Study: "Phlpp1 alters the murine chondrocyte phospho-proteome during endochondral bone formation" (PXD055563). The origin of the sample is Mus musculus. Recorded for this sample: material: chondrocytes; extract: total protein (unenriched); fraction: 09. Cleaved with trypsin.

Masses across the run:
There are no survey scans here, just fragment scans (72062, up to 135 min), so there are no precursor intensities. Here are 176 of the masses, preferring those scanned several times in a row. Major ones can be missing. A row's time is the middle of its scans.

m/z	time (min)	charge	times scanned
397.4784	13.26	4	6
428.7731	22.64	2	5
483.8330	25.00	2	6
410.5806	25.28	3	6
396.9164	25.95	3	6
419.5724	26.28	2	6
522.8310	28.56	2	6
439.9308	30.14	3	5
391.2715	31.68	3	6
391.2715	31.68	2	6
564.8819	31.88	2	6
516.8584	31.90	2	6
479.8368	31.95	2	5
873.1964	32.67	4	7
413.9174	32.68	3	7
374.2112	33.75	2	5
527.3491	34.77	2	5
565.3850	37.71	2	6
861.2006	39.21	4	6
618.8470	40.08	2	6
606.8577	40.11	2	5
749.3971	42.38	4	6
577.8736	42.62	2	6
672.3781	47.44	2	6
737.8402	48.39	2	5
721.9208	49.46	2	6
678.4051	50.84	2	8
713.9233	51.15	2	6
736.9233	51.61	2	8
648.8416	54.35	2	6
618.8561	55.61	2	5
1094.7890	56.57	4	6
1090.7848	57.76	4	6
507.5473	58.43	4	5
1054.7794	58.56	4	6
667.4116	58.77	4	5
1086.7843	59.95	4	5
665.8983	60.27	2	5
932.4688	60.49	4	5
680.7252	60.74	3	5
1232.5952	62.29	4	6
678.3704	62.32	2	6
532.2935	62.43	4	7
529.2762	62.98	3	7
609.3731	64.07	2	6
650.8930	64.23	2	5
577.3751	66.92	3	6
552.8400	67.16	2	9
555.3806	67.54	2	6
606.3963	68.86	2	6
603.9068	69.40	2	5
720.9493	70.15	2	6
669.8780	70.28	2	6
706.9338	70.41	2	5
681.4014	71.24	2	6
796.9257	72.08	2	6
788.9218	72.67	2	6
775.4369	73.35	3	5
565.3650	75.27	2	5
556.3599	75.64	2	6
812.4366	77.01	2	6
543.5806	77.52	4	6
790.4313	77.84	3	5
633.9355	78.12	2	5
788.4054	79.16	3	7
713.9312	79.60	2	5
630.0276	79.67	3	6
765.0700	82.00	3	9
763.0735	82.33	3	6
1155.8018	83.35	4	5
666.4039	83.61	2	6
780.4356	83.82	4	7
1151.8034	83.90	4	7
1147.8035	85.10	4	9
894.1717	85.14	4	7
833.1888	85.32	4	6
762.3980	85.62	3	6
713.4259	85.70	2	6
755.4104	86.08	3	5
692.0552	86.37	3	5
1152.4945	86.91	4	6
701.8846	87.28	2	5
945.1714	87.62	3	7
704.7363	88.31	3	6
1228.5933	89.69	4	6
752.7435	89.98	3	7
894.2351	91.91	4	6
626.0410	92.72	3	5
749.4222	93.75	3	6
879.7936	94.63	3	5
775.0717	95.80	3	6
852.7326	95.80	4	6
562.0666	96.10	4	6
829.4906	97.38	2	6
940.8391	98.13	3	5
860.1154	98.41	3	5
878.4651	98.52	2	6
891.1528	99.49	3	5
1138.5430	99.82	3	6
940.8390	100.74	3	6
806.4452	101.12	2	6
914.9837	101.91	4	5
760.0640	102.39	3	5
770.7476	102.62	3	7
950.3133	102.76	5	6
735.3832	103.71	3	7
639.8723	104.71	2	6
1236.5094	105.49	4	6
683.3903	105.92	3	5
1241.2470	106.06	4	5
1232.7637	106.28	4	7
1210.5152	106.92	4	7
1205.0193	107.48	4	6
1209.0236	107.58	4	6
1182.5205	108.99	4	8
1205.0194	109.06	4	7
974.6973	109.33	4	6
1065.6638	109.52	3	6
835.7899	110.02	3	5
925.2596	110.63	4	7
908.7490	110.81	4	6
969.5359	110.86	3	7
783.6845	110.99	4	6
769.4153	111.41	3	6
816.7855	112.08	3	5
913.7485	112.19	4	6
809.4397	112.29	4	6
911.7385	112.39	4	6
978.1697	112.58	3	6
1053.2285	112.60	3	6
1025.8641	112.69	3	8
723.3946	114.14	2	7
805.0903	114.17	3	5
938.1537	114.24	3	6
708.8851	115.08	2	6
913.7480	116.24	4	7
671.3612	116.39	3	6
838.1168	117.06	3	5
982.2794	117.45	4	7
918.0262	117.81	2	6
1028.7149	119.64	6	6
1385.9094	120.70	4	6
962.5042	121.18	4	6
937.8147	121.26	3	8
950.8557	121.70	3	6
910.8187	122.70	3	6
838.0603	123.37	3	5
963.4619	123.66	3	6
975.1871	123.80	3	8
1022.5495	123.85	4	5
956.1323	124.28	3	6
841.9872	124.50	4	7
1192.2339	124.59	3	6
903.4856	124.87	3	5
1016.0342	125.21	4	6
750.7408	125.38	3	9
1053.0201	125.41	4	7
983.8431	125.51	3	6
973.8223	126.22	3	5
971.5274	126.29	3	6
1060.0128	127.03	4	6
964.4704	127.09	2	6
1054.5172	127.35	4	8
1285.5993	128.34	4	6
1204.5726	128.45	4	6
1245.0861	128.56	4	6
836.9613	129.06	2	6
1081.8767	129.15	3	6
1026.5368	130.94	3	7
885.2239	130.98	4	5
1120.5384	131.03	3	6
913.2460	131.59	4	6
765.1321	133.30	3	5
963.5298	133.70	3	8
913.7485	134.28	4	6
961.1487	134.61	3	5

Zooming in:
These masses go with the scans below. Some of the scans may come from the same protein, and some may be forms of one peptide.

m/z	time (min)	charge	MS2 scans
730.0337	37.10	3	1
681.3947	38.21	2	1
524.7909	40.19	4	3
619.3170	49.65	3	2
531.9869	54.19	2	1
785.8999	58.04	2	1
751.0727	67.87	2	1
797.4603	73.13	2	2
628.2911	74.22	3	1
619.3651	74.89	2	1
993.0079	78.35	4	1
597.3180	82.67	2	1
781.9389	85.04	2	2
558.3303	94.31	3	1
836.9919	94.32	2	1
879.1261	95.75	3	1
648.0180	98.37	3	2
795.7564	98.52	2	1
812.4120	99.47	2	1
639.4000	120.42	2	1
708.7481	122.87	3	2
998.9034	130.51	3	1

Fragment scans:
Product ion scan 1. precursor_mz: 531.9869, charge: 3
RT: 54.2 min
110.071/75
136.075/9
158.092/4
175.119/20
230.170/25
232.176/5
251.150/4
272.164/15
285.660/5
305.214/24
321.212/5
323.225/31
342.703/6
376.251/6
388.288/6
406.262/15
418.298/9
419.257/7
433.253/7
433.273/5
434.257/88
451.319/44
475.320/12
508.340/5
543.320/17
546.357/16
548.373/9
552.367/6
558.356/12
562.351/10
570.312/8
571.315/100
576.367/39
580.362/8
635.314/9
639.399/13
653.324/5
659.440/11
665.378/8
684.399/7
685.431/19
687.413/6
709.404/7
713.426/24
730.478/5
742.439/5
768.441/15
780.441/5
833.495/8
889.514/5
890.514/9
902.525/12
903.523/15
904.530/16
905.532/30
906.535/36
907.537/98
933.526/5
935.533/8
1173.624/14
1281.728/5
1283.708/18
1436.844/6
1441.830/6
Assignment: [TMTpro]-IGTHLESTK[TMTpro]
How sure: very high, 99%
Source protein: Deoxynucleotidyltransferase terminal-interacting protein 2 (Dnttip2, Q8R2M2)
Matched peaks: 110.071: immonium H; 451.319: y1; 576.367: b3; 305.214: tag ion; 713.426: b4; 685.431: a4; 768.441: y4; 639.399: y3; 558.356: b3-H2O; 475.320: b2; 418.298: b1; 548.373: a3; 552.367: y2

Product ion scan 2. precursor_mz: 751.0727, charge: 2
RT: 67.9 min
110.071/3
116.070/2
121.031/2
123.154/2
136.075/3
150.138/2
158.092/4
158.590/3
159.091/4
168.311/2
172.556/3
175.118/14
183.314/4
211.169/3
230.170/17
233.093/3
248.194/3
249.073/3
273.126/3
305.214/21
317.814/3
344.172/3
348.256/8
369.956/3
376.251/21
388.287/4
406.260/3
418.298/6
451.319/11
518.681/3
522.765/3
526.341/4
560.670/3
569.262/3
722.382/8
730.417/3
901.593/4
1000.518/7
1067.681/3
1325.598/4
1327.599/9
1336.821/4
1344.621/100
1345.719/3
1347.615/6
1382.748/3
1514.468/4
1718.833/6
Assignment: unassigned

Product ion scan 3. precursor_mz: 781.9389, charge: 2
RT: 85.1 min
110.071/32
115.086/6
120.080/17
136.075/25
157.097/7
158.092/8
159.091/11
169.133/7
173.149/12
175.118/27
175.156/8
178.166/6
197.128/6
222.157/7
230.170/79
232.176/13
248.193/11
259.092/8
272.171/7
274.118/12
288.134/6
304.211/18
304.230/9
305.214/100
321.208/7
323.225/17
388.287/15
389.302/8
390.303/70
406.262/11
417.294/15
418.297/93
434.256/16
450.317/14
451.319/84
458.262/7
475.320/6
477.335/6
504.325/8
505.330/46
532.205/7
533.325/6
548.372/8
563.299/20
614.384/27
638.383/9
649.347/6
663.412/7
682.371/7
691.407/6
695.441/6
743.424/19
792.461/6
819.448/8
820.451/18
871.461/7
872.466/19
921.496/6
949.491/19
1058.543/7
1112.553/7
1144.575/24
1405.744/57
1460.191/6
Assignment: [TMTpro]-ISWEEYK[TMTpro]
How sure: very high, 99%
Source protein: Reticulocalbin-1 (Rcn1, Q05186)
Matched peaks: 305.214: tag ion; 418.297: b1; 451.319: y1; 390.303: a1; 505.330: b2; 614.384: y2; 136.075: immonium Y; 872.466: y4; 949.491: b5; 743.424: y3; 820.451: b4; 159.091: immonium W; 663.412: a3; 1112.553: b6; 532.205: int SWEE; 1058.543: y5; 477.335: a2; 691.407: b3; 792.461: a4; 921.496: a5

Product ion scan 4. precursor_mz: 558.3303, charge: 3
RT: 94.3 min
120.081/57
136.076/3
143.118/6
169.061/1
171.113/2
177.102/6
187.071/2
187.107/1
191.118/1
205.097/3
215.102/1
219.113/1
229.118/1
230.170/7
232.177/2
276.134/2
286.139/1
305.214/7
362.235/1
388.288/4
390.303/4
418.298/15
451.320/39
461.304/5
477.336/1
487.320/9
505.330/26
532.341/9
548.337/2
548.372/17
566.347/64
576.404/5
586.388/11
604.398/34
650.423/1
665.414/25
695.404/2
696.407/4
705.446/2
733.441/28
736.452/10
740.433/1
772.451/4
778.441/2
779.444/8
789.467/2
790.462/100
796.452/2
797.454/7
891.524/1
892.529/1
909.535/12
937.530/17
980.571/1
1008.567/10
Assignment: [TMTpro]-LSVEGFAVDK[TMTpro]
How sure: very high, 99%
Source protein: Puromycin-sensitive aminopeptidase (Npepps, Q11011)
Matched peaks: 790.462: b5; 566.347: y2; 120.081: immonium F; 451.320: y1; 604.398: b3; 733.441: b4; 505.330: b2; 665.414: y3; 937.530: b6; 418.298: b1; 909.535: a6; 586.388: b3-H2O; 1008.567: b7; 736.452: y4; 487.320: b2-H2O; 305.214: tag ion; 143.118: int AV-CO; 177.102: int GF-CO; 576.404: a3; 390.303: a1; 772.451: b5-H2O; 205.097: int GF; 705.446: a4; 548.337: y2-H2O; 171.113: int AV; 276.134: int GFA; 187.071: int EG; 286.139: int VEG; 191.118: int FA-CO; 980.571: a7; 229.118: int VE; 187.107: int SV; 219.113: int FA; 169.061: int EG-H2O; 215.102: int VD; 477.336: a2

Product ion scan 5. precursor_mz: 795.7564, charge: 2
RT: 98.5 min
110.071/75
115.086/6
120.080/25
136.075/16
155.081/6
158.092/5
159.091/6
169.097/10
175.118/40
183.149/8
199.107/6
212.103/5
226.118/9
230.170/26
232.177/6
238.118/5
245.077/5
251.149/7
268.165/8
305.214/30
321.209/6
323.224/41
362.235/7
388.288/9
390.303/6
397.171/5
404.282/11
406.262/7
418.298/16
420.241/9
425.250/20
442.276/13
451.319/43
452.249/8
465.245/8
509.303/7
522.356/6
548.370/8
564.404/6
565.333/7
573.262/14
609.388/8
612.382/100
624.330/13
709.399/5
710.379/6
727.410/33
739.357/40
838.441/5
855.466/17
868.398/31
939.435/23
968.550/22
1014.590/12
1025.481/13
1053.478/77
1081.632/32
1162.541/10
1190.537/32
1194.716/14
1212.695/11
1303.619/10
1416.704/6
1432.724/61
Assignment: no confident match

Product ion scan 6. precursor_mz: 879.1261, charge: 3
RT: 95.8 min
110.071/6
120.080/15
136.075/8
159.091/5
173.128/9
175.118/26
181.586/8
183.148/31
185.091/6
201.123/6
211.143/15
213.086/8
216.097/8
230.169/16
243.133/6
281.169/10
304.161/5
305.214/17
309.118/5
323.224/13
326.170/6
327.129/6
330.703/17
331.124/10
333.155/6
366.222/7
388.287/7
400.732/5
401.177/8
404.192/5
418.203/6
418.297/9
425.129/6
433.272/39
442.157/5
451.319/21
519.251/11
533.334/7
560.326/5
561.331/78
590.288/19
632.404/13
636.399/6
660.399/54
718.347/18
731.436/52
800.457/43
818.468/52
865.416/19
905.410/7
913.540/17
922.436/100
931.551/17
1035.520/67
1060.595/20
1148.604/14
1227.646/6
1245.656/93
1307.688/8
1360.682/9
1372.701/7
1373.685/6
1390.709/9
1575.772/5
Assignment: [TMTpro]-QQVASLETNDPILGFQATNER
How sure: very high, 99%
Source protein: NudC domain-containing protein 1 (Nudcd1, Q6PIP5)
Matched peaks: 922.436: y8; 1245.656: y11; 561.331: b2; 1035.520: y9; 660.399: b3; 731.436: b4; 818.468: b5; 800.457: b5-H2O; 433.272: b1; 183.148: int PI-CO; 175.118: y1; 1060.595: b7; 590.288: y5; 865.416: y7; 718.347: y6; 931.551: b6; 913.540: b6-H2O; 305.214: tag ion; 120.080: immonium F; 211.143: int PI; 1148.604: y10; 632.404: a3; 519.251: y4; 331.124: int TND; 1390.709: b10; 173.128: int SL-CO; 1360.682: y12; 213.086: int DP; 216.097: int TN; 401.177: y3-NH3; 1372.701: b10-H2O; 533.334: a2; 905.410: y8-NH3; 243.133: int LE; 418.203: y3; 327.129: int NDP; 1227.646: y11-H2O; 333.155: int GFQ; 201.123: int SL; 326.170: int DPI; 1373.685: b10-NH3; 185.091: int DP-CO; 304.161: y2; 1575.772: y14; 404.192: int GFQA

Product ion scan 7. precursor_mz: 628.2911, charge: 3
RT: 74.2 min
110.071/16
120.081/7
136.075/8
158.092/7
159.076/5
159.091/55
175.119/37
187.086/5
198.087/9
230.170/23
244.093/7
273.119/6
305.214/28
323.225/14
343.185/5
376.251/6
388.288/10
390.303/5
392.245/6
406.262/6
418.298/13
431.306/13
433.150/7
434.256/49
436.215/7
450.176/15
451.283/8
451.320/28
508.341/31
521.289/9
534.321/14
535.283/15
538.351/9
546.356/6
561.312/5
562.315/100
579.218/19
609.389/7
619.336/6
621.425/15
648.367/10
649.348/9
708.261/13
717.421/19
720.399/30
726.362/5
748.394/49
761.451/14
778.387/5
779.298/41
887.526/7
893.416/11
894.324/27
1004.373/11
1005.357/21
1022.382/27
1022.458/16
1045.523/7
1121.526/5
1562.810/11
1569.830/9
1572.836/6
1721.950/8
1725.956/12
Assignment: [TMTpro]-EQWIQDAEEC[Carbamidomethyl]DR
How sure: very high, 99%
Source protein: Pre-mRNA-processing factor 6 (Prpf6, Q91YR7)
Matched peaks: 562.315: b2; 159.091: immonium W; 434.256: b1; 748.394: b3; 779.298: y6; 175.119: y1; 720.399: a3; 305.214: tag ion; 1022.382: y8; 894.324: y7; 1005.357: y8-NH3; 579.218: y4; 450.176: y3; 534.321: a2; 708.261: y5; 1004.373: y8-H2O; 244.093: int QD; 158.092: y1-NH3; 433.150: y3-NH3; 406.262: a1; 273.119: y2-NH3

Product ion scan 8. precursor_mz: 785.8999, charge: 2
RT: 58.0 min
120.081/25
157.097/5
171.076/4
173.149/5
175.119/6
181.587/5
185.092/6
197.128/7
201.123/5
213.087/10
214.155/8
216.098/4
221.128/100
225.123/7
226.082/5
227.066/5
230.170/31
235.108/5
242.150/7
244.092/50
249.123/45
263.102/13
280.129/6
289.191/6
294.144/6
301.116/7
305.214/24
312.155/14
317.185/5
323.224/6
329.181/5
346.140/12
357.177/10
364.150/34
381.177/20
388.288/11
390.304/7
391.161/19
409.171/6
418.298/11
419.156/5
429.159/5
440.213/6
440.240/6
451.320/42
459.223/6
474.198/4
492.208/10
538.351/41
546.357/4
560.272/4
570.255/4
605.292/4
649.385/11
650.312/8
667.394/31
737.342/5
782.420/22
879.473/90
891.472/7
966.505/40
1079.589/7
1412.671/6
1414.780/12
Assignment: TFDQLSPDESK[TMTpro]
How sure: very high, 99%
Source protein: Reticulocalbin-1 (Rcn1, Q05186)
Matched peaks: 221.128: a2; 879.473: y5; 244.092: int DQ; 249.123: b2; 451.320: y1; 538.351: y2; 966.505: y6; 364.150: b3; 667.394: y3; 120.081: immonium F; 305.214: tag ion; 782.420: y4; 391.161: int FDQ; 263.102: int FD; 346.140: b3-H2O; 649.385: y3-H2O; 492.208: b4; 357.177: int DQL; 213.087: int PD; 214.155: int QL-CO; 242.150: int QL; 1079.589: y7; 440.240: y5²⁺; 185.092: int SP; 429.159: int SPDE; 157.097: int SP-CO; 235.108: int FD-CO; 201.123: int LS; 329.181: int QLS; 216.098: int DQ-CO; 474.198: b4-H2O; 605.292: b5

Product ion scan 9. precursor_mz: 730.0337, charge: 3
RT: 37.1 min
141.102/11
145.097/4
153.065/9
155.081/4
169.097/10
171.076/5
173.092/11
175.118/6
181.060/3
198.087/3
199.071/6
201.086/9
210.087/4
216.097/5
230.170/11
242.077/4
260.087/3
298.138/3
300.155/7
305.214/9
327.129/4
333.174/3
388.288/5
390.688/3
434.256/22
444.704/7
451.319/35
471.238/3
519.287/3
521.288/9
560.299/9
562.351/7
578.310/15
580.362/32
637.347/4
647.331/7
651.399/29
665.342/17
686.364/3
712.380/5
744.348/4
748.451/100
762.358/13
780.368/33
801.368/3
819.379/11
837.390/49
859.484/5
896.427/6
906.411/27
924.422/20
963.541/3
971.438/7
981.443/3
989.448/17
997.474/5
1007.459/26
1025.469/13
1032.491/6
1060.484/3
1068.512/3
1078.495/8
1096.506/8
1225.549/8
Assignment: [TMTpro]-ESGSDGSTAESQPAEK[TMTpro]
How sure: very high, 99%
Source protein: Deoxynucleotidyltransferase terminal-interacting protein 2 (Dnttip2, Q8R2M2)
Matched peaks: 748.451: y4; 837.390: b6; 451.319: y1; 780.368: b5; 580.362: y2; 651.399: y3; 906.411: b7-H2O; 1007.459: b8-H2O; 434.256: b1; 924.422: b7; 665.342: b4; 578.310: b3; 762.358: b5-H2O; 1025.469: b8; 141.102: int PA-CO; 173.092: int TA; 819.379: b6-H2O; 169.097: int PA; 305.214: tag ion; 521.288: b2; 201.086: int AE; 560.299: b3-H2O; 1225.549: b10; 1078.495: b9-H2O; 1096.506: b9; 562.351: y2-H2O; 647.331: b4-H2O; 896.427: a7; 216.097: int SQ; 997.474: a8; 859.484: y5-NH3; 145.097: int TA-CO; 637.347: a4; 155.081: int TA-H2O; 242.077: int GSD-H2O; 963.541: y6; 198.087: int SQ-H2O; 260.087: int GSD; 1068.512: a9; 298.138: int PAE

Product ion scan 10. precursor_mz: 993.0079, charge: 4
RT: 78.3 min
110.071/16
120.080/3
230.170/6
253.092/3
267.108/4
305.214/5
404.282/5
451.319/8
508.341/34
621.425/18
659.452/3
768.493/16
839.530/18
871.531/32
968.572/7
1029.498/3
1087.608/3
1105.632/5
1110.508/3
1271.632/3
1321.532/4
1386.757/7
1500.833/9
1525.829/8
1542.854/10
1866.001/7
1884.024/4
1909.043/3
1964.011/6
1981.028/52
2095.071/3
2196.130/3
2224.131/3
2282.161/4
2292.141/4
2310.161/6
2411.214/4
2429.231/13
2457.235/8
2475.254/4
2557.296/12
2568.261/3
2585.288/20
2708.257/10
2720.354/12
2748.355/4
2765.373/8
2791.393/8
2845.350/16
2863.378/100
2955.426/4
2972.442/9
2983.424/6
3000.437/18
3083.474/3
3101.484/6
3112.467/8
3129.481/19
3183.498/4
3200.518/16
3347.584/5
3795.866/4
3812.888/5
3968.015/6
Assignment: [TMTpro]-VVRPDSELGERPPEDNQSFQYDHEAFLGK[TMTpro] at M+1
How sure: very high, 99%
Source protein: Reticulocalbin-1 (Rcn1, Q05186)
Matched peaks: 2863.378: b22; 1981.028: b15; 508.341: y2; 871.531: b5; 2585.288: b20; 3129.481: b24; 3000.437: b23; 621.425: y3; 839.530: y5; 110.071: immonium H; 3200.518: b25; 2845.350: b22-H2O; 768.493: y4; 2429.231: a19; 2557.296: a20; 2720.354: a21; 1542.854: b11; 2972.442: a23; 451.319: y1; 1525.829: b11-NH3; 2457.235: b19; 3112.467: b24-NH3; 1386.757: b10; 968.572: y6; 1866.001: b14; 3101.484: a24; 3968.015: precursor; 2983.424: b23-NH3; 2310.161: b18; 1964.011: b15-NH3; 305.214: tag ion; 1105.632: y7; 3347.584: b26; 404.282: b1; 3183.498: b25-NH3; 2748.355: b21; 2292.141: b18-H2O; 2282.161: a18; 267.108: int HE; 659.452: b3; 1087.608: b7; 2568.261: b20-NH3; 120.080: immonium F; 253.092: int DH; 2095.071: b16

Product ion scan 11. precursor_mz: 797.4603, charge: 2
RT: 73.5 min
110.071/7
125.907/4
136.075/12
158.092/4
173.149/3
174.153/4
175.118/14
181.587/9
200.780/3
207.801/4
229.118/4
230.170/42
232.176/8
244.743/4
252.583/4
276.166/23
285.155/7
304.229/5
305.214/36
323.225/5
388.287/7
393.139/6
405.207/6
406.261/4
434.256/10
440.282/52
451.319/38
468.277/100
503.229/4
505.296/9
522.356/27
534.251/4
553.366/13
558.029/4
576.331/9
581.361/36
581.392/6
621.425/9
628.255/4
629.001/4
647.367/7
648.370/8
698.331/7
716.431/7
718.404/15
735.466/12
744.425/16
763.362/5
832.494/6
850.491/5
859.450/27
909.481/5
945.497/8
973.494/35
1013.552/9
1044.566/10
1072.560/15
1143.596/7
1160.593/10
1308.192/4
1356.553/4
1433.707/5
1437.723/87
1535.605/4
Assignment: [TMTpro]-YIYDNVAK[TMTpro]
How sure: very high, 99%
Source protein: Reticulocalbin-1 (Rcn1, Q05186)
Matched peaks: 468.277: b1; 440.282: a1; 451.319: y1; 305.214: tag ion; 581.361: b2; 973.494: b5; 522.356: y2; 859.450: b4; 744.425: b3; 1072.560: b6; 553.366: a2; 136.075: immonium Y; 735.466: y4; 1044.566: a6; 621.425: y3; 1013.552: y6; 945.497: a5; 1143.596: b7; 716.431: a3; 285.155: int NVA; 393.139: int YDN; 850.491: y5
Looks chimeric with: [TMTpro]-EAAAALVEEETR/2 at m/z 796.93, with 175.118: y1; 276.166: y2; 405.207: y3; 505.296: b2; 534.251: y4; 576.331: b3; 647.367: b4; 718.404: b5

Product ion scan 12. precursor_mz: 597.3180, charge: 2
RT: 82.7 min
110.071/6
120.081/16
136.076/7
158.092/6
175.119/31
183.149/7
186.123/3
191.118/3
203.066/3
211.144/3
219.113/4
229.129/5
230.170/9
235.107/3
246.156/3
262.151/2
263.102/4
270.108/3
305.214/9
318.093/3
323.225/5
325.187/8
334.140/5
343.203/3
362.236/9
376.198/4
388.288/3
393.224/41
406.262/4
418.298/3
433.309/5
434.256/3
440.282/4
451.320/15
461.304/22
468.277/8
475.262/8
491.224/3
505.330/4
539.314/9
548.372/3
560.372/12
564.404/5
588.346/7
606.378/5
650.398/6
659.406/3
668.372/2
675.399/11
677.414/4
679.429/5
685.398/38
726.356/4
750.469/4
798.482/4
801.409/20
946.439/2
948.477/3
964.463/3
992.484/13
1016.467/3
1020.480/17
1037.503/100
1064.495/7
Assignment: [TMTpro]-YAFDFAR
How sure: very high, 99%
Source protein: DCN1-like protein 5 (Dcun1d5, Q9CXV9) (or a close relative)
Matched peaks: 393.224: y3; 175.119: y1; 801.409: b4; 120.081: immonium F; 305.214: tag ion; 539.314: b2; 468.277: b1; 136.076: immonium Y; 158.092: y1-NH3; 334.140: int AFD; 229.129: y2-NH3; 376.198: y3-NH3; 440.282: a1; 726.356: y6; 246.156: y2; 491.224: y4-NH3; 948.477: b5; 668.372: b3-H2O

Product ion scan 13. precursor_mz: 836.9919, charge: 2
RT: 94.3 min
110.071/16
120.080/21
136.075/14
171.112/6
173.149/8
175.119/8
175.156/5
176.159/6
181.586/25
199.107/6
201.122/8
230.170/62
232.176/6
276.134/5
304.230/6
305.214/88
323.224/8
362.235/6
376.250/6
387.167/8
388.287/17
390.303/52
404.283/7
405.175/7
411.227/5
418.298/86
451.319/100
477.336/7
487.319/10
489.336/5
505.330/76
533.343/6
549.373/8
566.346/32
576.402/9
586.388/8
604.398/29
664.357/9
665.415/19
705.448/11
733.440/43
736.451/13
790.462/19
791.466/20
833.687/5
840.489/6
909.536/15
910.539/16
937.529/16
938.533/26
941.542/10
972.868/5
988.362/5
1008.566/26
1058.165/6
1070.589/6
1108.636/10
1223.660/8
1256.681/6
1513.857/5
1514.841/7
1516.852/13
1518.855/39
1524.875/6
Same neutral mass as scan 4, in a different charge state and at about the same time. Recurring here: that scan's b4, b5, b6, b7, y1, y2, y3 and y4.
Assignment: [TMTpro]-LSVEGFAVDK[TMTpro]
How sure: very high, 99%
Source protein: Puromycin-sensitive aminopeptidase (Npepps, Q11011)
Matched peaks: 451.319: y1; 305.214: tag ion; 418.298: b1; 505.330: b2; 390.303: a1; 733.440: b4; 566.346: y2; 604.398: b3; 1008.566: b7; 120.080: immonium F; 665.415: y3; 790.462: b5; 937.529: b6; 910.539: a6 iso1; 909.536: a6; 736.451: y4; 705.448: a4; 487.319: b2-H2O; 576.402: a3; 586.388: b3-H2O; 477.336: a2; 405.175: int EGFA; 171.112: int AV; 276.134: int GFA

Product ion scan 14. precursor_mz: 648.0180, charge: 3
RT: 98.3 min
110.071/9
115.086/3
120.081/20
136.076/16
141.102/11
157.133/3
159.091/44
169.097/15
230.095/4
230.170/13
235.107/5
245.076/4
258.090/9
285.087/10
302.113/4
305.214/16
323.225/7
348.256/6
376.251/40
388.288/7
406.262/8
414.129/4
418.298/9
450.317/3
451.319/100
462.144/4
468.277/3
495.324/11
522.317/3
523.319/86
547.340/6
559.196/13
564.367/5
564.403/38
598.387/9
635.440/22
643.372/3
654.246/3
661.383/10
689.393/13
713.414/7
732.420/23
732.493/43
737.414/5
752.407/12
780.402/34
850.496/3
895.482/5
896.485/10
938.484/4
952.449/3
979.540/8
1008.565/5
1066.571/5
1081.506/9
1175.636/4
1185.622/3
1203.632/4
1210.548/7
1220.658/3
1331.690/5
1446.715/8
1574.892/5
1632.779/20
Assignment: [TMTpro]-AFPC[Carbamidomethyl]WDEPAIK[TMTpro]
How sure: very high, 99%
Source protein: Puromycin-sensitive aminopeptidase (Npepps, Q11011)
Matched peaks: 451.319: y1; 523.319: b2; 159.091: immonium W; 732.493: y4; 376.251: b1; 564.403: y2; 780.402: b4; 635.440: y3; 120.081: immonium F; 305.214: tag ion; 169.097: int PA; 559.196: int PC[Carbamidomethyl]WD; 752.407: a4; 495.324: a2; 141.102: int PA-CO; 258.090: int PC[Carbamidomethyl]; 1081.506: b6; 1210.548: b7; 348.256: a1; 230.095: int PC[Carbamidomethyl]-CO; 245.076: int DE; 302.113: int WD; 462.144: int C[Carbamidomethyl]WD

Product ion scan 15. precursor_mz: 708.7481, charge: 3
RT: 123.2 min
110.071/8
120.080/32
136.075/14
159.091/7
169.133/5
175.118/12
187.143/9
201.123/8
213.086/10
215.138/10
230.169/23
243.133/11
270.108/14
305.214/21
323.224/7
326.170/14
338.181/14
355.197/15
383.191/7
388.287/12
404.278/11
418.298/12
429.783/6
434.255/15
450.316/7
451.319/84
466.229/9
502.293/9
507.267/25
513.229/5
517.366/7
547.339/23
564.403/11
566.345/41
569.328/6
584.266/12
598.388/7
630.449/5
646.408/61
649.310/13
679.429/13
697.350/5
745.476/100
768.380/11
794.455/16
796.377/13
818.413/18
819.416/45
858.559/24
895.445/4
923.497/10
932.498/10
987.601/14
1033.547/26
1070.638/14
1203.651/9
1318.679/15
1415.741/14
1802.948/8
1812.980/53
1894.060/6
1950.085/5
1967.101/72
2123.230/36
Assignment: [TMTpro]-EIVVLETLEDIDK[TMTpro]
How sure: very high, 99%
Source protein: Reticulocalbin-1 (Rcn1, Q05186)
Matched peaks: 745.476: b4; 451.319: y1; 646.408: b3; 566.345: y2; 858.559: b5; 547.339: b2; 305.214: tag ion; 794.455: y4; 434.255: b1; 987.601: b6; 1070.638: b7-H2O; 679.429: y3; 923.497: y5

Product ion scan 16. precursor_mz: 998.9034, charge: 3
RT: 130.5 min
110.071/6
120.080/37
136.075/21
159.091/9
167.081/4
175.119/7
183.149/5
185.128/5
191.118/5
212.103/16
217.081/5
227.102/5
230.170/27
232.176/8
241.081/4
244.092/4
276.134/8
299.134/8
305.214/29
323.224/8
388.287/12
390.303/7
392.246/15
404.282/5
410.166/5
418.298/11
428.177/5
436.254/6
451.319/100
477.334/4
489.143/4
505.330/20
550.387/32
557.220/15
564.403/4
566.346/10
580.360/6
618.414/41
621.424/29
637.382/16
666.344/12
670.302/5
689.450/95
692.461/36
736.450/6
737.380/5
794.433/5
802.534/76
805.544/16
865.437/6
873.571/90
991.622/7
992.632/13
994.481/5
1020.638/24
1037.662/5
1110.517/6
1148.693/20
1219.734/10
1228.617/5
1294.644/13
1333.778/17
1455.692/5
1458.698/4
Assignment: [TMTpro]-SILALAFQANPNSEEIWLAAVK[TMTpro] at M+1
How sure: very high, 98%
Source protein: Pre-mRNA-processing factor 6 (Prpf6, Q91YR7)
Matched peaks: 451.319: y1; 689.450: b4; 873.571: b6; 802.534: b5; 618.414: b3; 120.080: immonium F; 692.461: y4; 550.387: y2; 305.214: tag ion; 621.424: y3; 1020.638: b7; 1148.693: b8; 505.330: b2; 1333.778: b10; 805.544: y5; 212.103: int NP; 392.246: b1; 557.220: int PNSEE; 992.632: y6 iso1; 1219.734: b9; 159.091: immonium W; 299.134: int PNS; 276.134: int FQ; 991.622: y6; 428.177: int PNSE; 185.128: int LA; 670.302: int PNSEEI; 217.081: int SE; 477.334: a2

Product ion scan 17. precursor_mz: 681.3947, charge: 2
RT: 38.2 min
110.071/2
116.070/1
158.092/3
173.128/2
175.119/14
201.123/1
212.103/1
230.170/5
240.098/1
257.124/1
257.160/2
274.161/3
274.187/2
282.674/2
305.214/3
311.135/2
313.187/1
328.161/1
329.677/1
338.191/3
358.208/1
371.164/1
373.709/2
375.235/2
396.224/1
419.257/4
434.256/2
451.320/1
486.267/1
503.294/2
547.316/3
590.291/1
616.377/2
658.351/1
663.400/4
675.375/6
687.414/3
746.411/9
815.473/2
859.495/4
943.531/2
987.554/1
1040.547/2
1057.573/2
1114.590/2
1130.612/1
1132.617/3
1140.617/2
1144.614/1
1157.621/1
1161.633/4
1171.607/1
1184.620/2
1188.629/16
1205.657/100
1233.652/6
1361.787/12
Assignment: [TMTpro]-NQQAIQTVR
How sure: very high, 99%
Source protein: Pleckstrin homology-like domain family A member 3 (Phlda3, Q9WV95)
Matched peaks: 175.119: y1; 1361.787: precursor; 746.411: b4; 675.375: b3; 419.257: b1; 859.495: b5; 305.214: tag ion; 547.316: b2; 687.414: y6; 158.092: y1-NH3; 815.473: y7; 943.531: y8; 274.187: y2; 503.294: y4; 375.235: y3; 257.160: y2-NH3; 616.377: y5; 987.554: b6; 358.208: y3-NH3; 313.187: int QAI; 658.351: b3-NH3; 328.161: int QQA; 486.267: y4-NH3

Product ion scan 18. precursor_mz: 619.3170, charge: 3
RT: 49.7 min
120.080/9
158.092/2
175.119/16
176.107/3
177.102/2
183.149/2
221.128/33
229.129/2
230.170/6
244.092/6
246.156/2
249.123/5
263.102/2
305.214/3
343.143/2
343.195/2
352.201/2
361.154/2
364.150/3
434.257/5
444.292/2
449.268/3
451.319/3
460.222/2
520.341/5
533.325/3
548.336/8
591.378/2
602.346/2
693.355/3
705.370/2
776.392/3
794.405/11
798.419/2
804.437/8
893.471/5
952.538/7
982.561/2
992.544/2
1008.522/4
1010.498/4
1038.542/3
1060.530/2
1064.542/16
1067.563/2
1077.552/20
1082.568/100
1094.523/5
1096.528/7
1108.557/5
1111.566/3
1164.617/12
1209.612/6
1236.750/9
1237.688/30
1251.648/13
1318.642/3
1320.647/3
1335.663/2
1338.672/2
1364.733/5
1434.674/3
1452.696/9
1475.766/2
Relative to scan 8, this peptide measures about 285.14 Da heavier. Recurring here: scan 8's b2 and b3. Shifted by that mass: scan 8's y3 to 952.538 (y5 here), y4 to 1067.563 (y6 here), y5 to 1164.617 (y7 here), y6 to 1251.648 (y8 here), y7 to 1364.733 (y9 here).
Assignment: TFDQLSPDESK[TMTpro]ER
How sure: very high, 99%
Source protein: Reticulocalbin-1 (Rcn1, Q05186)
Matched peaks: 221.128: a2; 175.119: y1; 1251.648: y8; 1164.617: y7; 120.080: immonium F; 952.538: y5; 1364.733: y9; 249.123: b2; 364.150: b3; 305.214: tag ion; 158.092: y1-NH3; 1475.766: y10-NH3; 1067.563: y6

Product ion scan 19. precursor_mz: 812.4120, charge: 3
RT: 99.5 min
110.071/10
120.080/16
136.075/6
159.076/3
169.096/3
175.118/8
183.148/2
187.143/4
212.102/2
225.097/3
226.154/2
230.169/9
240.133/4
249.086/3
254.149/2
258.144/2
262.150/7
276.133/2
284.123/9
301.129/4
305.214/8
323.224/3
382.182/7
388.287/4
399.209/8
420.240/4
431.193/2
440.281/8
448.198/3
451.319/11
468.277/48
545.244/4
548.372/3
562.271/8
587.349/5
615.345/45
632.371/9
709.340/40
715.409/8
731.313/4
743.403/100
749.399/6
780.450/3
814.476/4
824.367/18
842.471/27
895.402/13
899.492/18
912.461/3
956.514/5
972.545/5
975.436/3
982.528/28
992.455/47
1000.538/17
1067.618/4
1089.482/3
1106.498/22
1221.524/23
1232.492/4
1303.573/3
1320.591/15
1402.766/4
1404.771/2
Assignment: [TMTpro]-YFQVGTIVDNPADFYHSR at M+2
How sure: very high, 99%
Source protein: Deoxynucleotidyltransferase terminal-interacting protein 2 (Dnttip2, Q8R2M2)
Matched peaks: 743.403: b3; 468.277: b1; 992.455: y8; 615.345: b2; 709.340: y5; 982.528: b6-H2O; 842.471: b4; 1221.524: y10; 1106.498: y9; 824.367: y6; 899.492: b5; 1000.538: b6; 120.080: immonium F; 1320.591: y11; 895.402: y7; 110.071: immonium H; 284.123: int PAD; 305.214: tag ion; 562.271: y4; 715.409: a3; 175.118: y1; 440.281: a1; 399.209: y3; 382.182: y3-NH3; 262.150: y2; 136.075: immonium Y; 587.349: a2; 972.545: a6; 301.129: int YH; 814.476: a4; 240.133: int VGT-H2O; 545.244: y4-NH3; 731.313: int PADFYH; 975.436: y8-NH3; 1303.573: y11-NH3; 159.076: int GT; 169.096: int PA; 448.198: int FYH; 225.097: int HS; 276.133: int FQ; 258.144: int VGT; 431.193: int PADF; 212.102: int NP

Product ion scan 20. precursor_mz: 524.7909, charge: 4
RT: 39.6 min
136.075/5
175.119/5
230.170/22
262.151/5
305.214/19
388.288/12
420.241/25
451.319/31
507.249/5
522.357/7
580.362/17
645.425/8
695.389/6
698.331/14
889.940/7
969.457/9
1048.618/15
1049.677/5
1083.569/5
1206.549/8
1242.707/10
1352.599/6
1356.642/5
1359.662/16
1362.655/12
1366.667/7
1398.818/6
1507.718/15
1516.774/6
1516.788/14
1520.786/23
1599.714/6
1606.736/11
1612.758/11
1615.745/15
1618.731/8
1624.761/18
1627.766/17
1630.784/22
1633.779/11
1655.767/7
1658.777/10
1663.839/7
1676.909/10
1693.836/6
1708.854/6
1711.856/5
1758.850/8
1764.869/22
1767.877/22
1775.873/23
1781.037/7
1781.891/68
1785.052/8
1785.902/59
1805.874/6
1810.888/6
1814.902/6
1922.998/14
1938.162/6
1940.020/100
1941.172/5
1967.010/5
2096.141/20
Assignment: [TMTpro]-DYDRDK[TMTpro]DEK[TMTpro]
How sure: very high, 99%
Source protein: Reticulocalbin-1 (Rcn1, Q05186)
Matched peaks: 451.319: y1; 420.241: b1; 2096.141: precursor; 305.214: tag ion; 580.362: y2; 1516.788: b7; 698.331: b3; 1242.707: y5; 1676.909: y8; 969.457: b5; 1398.818: y6; 695.389: y3; 136.075: immonium Y

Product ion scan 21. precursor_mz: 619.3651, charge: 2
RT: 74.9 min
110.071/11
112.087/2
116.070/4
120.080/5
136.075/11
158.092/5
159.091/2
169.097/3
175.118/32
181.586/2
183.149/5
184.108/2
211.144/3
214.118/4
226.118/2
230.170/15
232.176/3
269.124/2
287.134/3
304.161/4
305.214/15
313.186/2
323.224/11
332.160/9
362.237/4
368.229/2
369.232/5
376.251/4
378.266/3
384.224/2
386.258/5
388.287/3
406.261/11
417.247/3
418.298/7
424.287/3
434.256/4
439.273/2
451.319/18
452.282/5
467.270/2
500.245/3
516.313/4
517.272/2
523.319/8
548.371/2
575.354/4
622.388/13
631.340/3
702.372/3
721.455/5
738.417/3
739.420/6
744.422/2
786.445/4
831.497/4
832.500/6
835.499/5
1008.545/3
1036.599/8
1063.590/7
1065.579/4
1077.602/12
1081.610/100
Assignment: [TMTpro]-FAVVNVER
How sure: very high, 99%
Source protein: Deoxynucleotidyltransferase terminal-interacting protein 2 (Dnttip2, Q8R2M2)
Matched peaks: 175.118: y1; 305.214: tag ion; 622.388: b3; 523.319: b2; 452.282: b1; 120.080: immonium F; 158.092: y1-NH3; 721.455: b4; 835.499: b5; 304.161: y2; 786.445: y7; 287.134: y2-NH3; 424.287: a1; 500.245: y4-NH3; 384.224: int AVVN; 313.186: int VVN; 112.087: immonium R-NH3; 517.272: y4

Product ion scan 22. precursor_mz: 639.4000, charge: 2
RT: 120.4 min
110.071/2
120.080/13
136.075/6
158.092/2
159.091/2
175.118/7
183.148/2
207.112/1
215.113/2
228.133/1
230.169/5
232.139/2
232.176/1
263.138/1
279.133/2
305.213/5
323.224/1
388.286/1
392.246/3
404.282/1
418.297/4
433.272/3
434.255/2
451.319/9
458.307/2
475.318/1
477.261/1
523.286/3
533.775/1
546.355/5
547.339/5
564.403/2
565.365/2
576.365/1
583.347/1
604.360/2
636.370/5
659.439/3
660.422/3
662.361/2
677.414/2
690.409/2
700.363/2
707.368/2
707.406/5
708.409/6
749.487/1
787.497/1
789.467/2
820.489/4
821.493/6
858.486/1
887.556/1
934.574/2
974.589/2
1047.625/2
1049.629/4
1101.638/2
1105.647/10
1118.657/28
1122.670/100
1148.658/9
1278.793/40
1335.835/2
Assignment: [TMTpro]-SMLALLLGR
How sure: high, 90%
Source protein: DCN1-like protein 5 (Dcun1d5, Q9CXV9)
Matched peaks: 175.118: y1; 636.370: b3; 707.406: b4; 305.213: tag ion; 820.489: b5; 392.246: b1; 523.286: b2; 158.092: y1-NH3; 232.139: y2; 458.307: y4; 215.113: y2-NH3

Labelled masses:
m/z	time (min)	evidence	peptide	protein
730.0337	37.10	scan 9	[TMTpro]-ESGSDGSTAESQPAEK[TMTpro]	Dnttip2
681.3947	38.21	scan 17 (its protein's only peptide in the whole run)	[TMTpro]-NQQAIQTVR	Phlda3 (rests on one peptide)
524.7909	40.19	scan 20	[TMTpro]-DYDRDK[TMTpro]DEK[TMTpro]	Rcn1
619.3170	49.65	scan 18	TFDQLSPDESK[TMTpro]ER	Rcn1
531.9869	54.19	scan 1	[TMTpro]-IGTHLESTK[TMTpro]	Dnttip2
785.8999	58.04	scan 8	TFDQLSPDESK[TMTpro]	Rcn1
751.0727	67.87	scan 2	unassigned	-
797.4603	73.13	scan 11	[TMTpro]-YIYDNVAK[TMTpro]	Rcn1
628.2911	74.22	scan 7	[TMTpro]-EQWIQDAEEC[Carbamidomethyl]DR	Prpf6
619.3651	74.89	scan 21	[TMTpro]-FAVVNVER	Dnttip2
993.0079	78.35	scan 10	[TMTpro]-VVRPDSELGERPPEDNQSFQYDHEAFLGK[TMTpro] at M+1	Rcn1
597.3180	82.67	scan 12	[TMTpro]-YAFDFAR	Dcun1d5 (or a close relative)
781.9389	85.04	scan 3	[TMTpro]-ISWEEYK[TMTpro]	Rcn1
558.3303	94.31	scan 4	[TMTpro]-LSVEGFAVDK[TMTpro]	Npepps
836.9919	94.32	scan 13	[TMTpro]-LSVEGFAVDK[TMTpro]	Npepps
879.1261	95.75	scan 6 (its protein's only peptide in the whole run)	[TMTpro]-QQVASLETNDPILGFQATNER	Nudcd1 (rests on one peptide)
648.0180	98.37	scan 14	[TMTpro]-AFPC[Carbamidomethyl]WDEPAIK[TMTpro]	Npepps
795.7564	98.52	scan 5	unassigned	-
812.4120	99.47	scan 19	[TMTpro]-YFQVGTIVDNPADFYHSR at M+2	Dnttip2
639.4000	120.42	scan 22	[TMTpro]-SMLALLLGR	Dcun1d5
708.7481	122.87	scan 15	[TMTpro]-EIVVLETLEDIDK[TMTpro]	Rcn1
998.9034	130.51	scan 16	[TMTpro]-SILALAFQANPNSEEIWLAAVK[TMTpro] at M+1	Prpf6

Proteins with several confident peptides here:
- Scans 1, 9, 19 and 21: 4 peptides of Deoxynucleotidyltransferase terminal-interacting protein 2 (Dnttip2, Q8R2M2). These scans cover residues 27-51, 367-374 and 689-706 of its 758 residues.
- Scans 3, 8, 10, 11, 15, 18 and 20: 7 peptides of Reticulocalbin-1 (Rcn1, Q05186). These scans cover residues 32-60, 65-77, 109-116, 120-135 and 199-211 of its 325 residues.
- Scans 4, 13 and 14: 2 peptides of Puromycin-sensitive aminopeptidase (Npepps, Q11011). These scans cover residues 188-198 and 855-864 of its 920 residues.
- Scans 7 and 16: 2 peptides of Pre-mRNA-processing factor 6 (Prpf6, Q91YR7). These scans cover residues 504-515 and 629-650 of its 941 residues.
- Scans 12 and 22: 2 peptides of DCN1-like protein 5 (Dcun1d5, Q9CXV9). These scans cover residues 144-150 and 164-172 of its 237 residues. 1 of the peptides could also come from a close relative.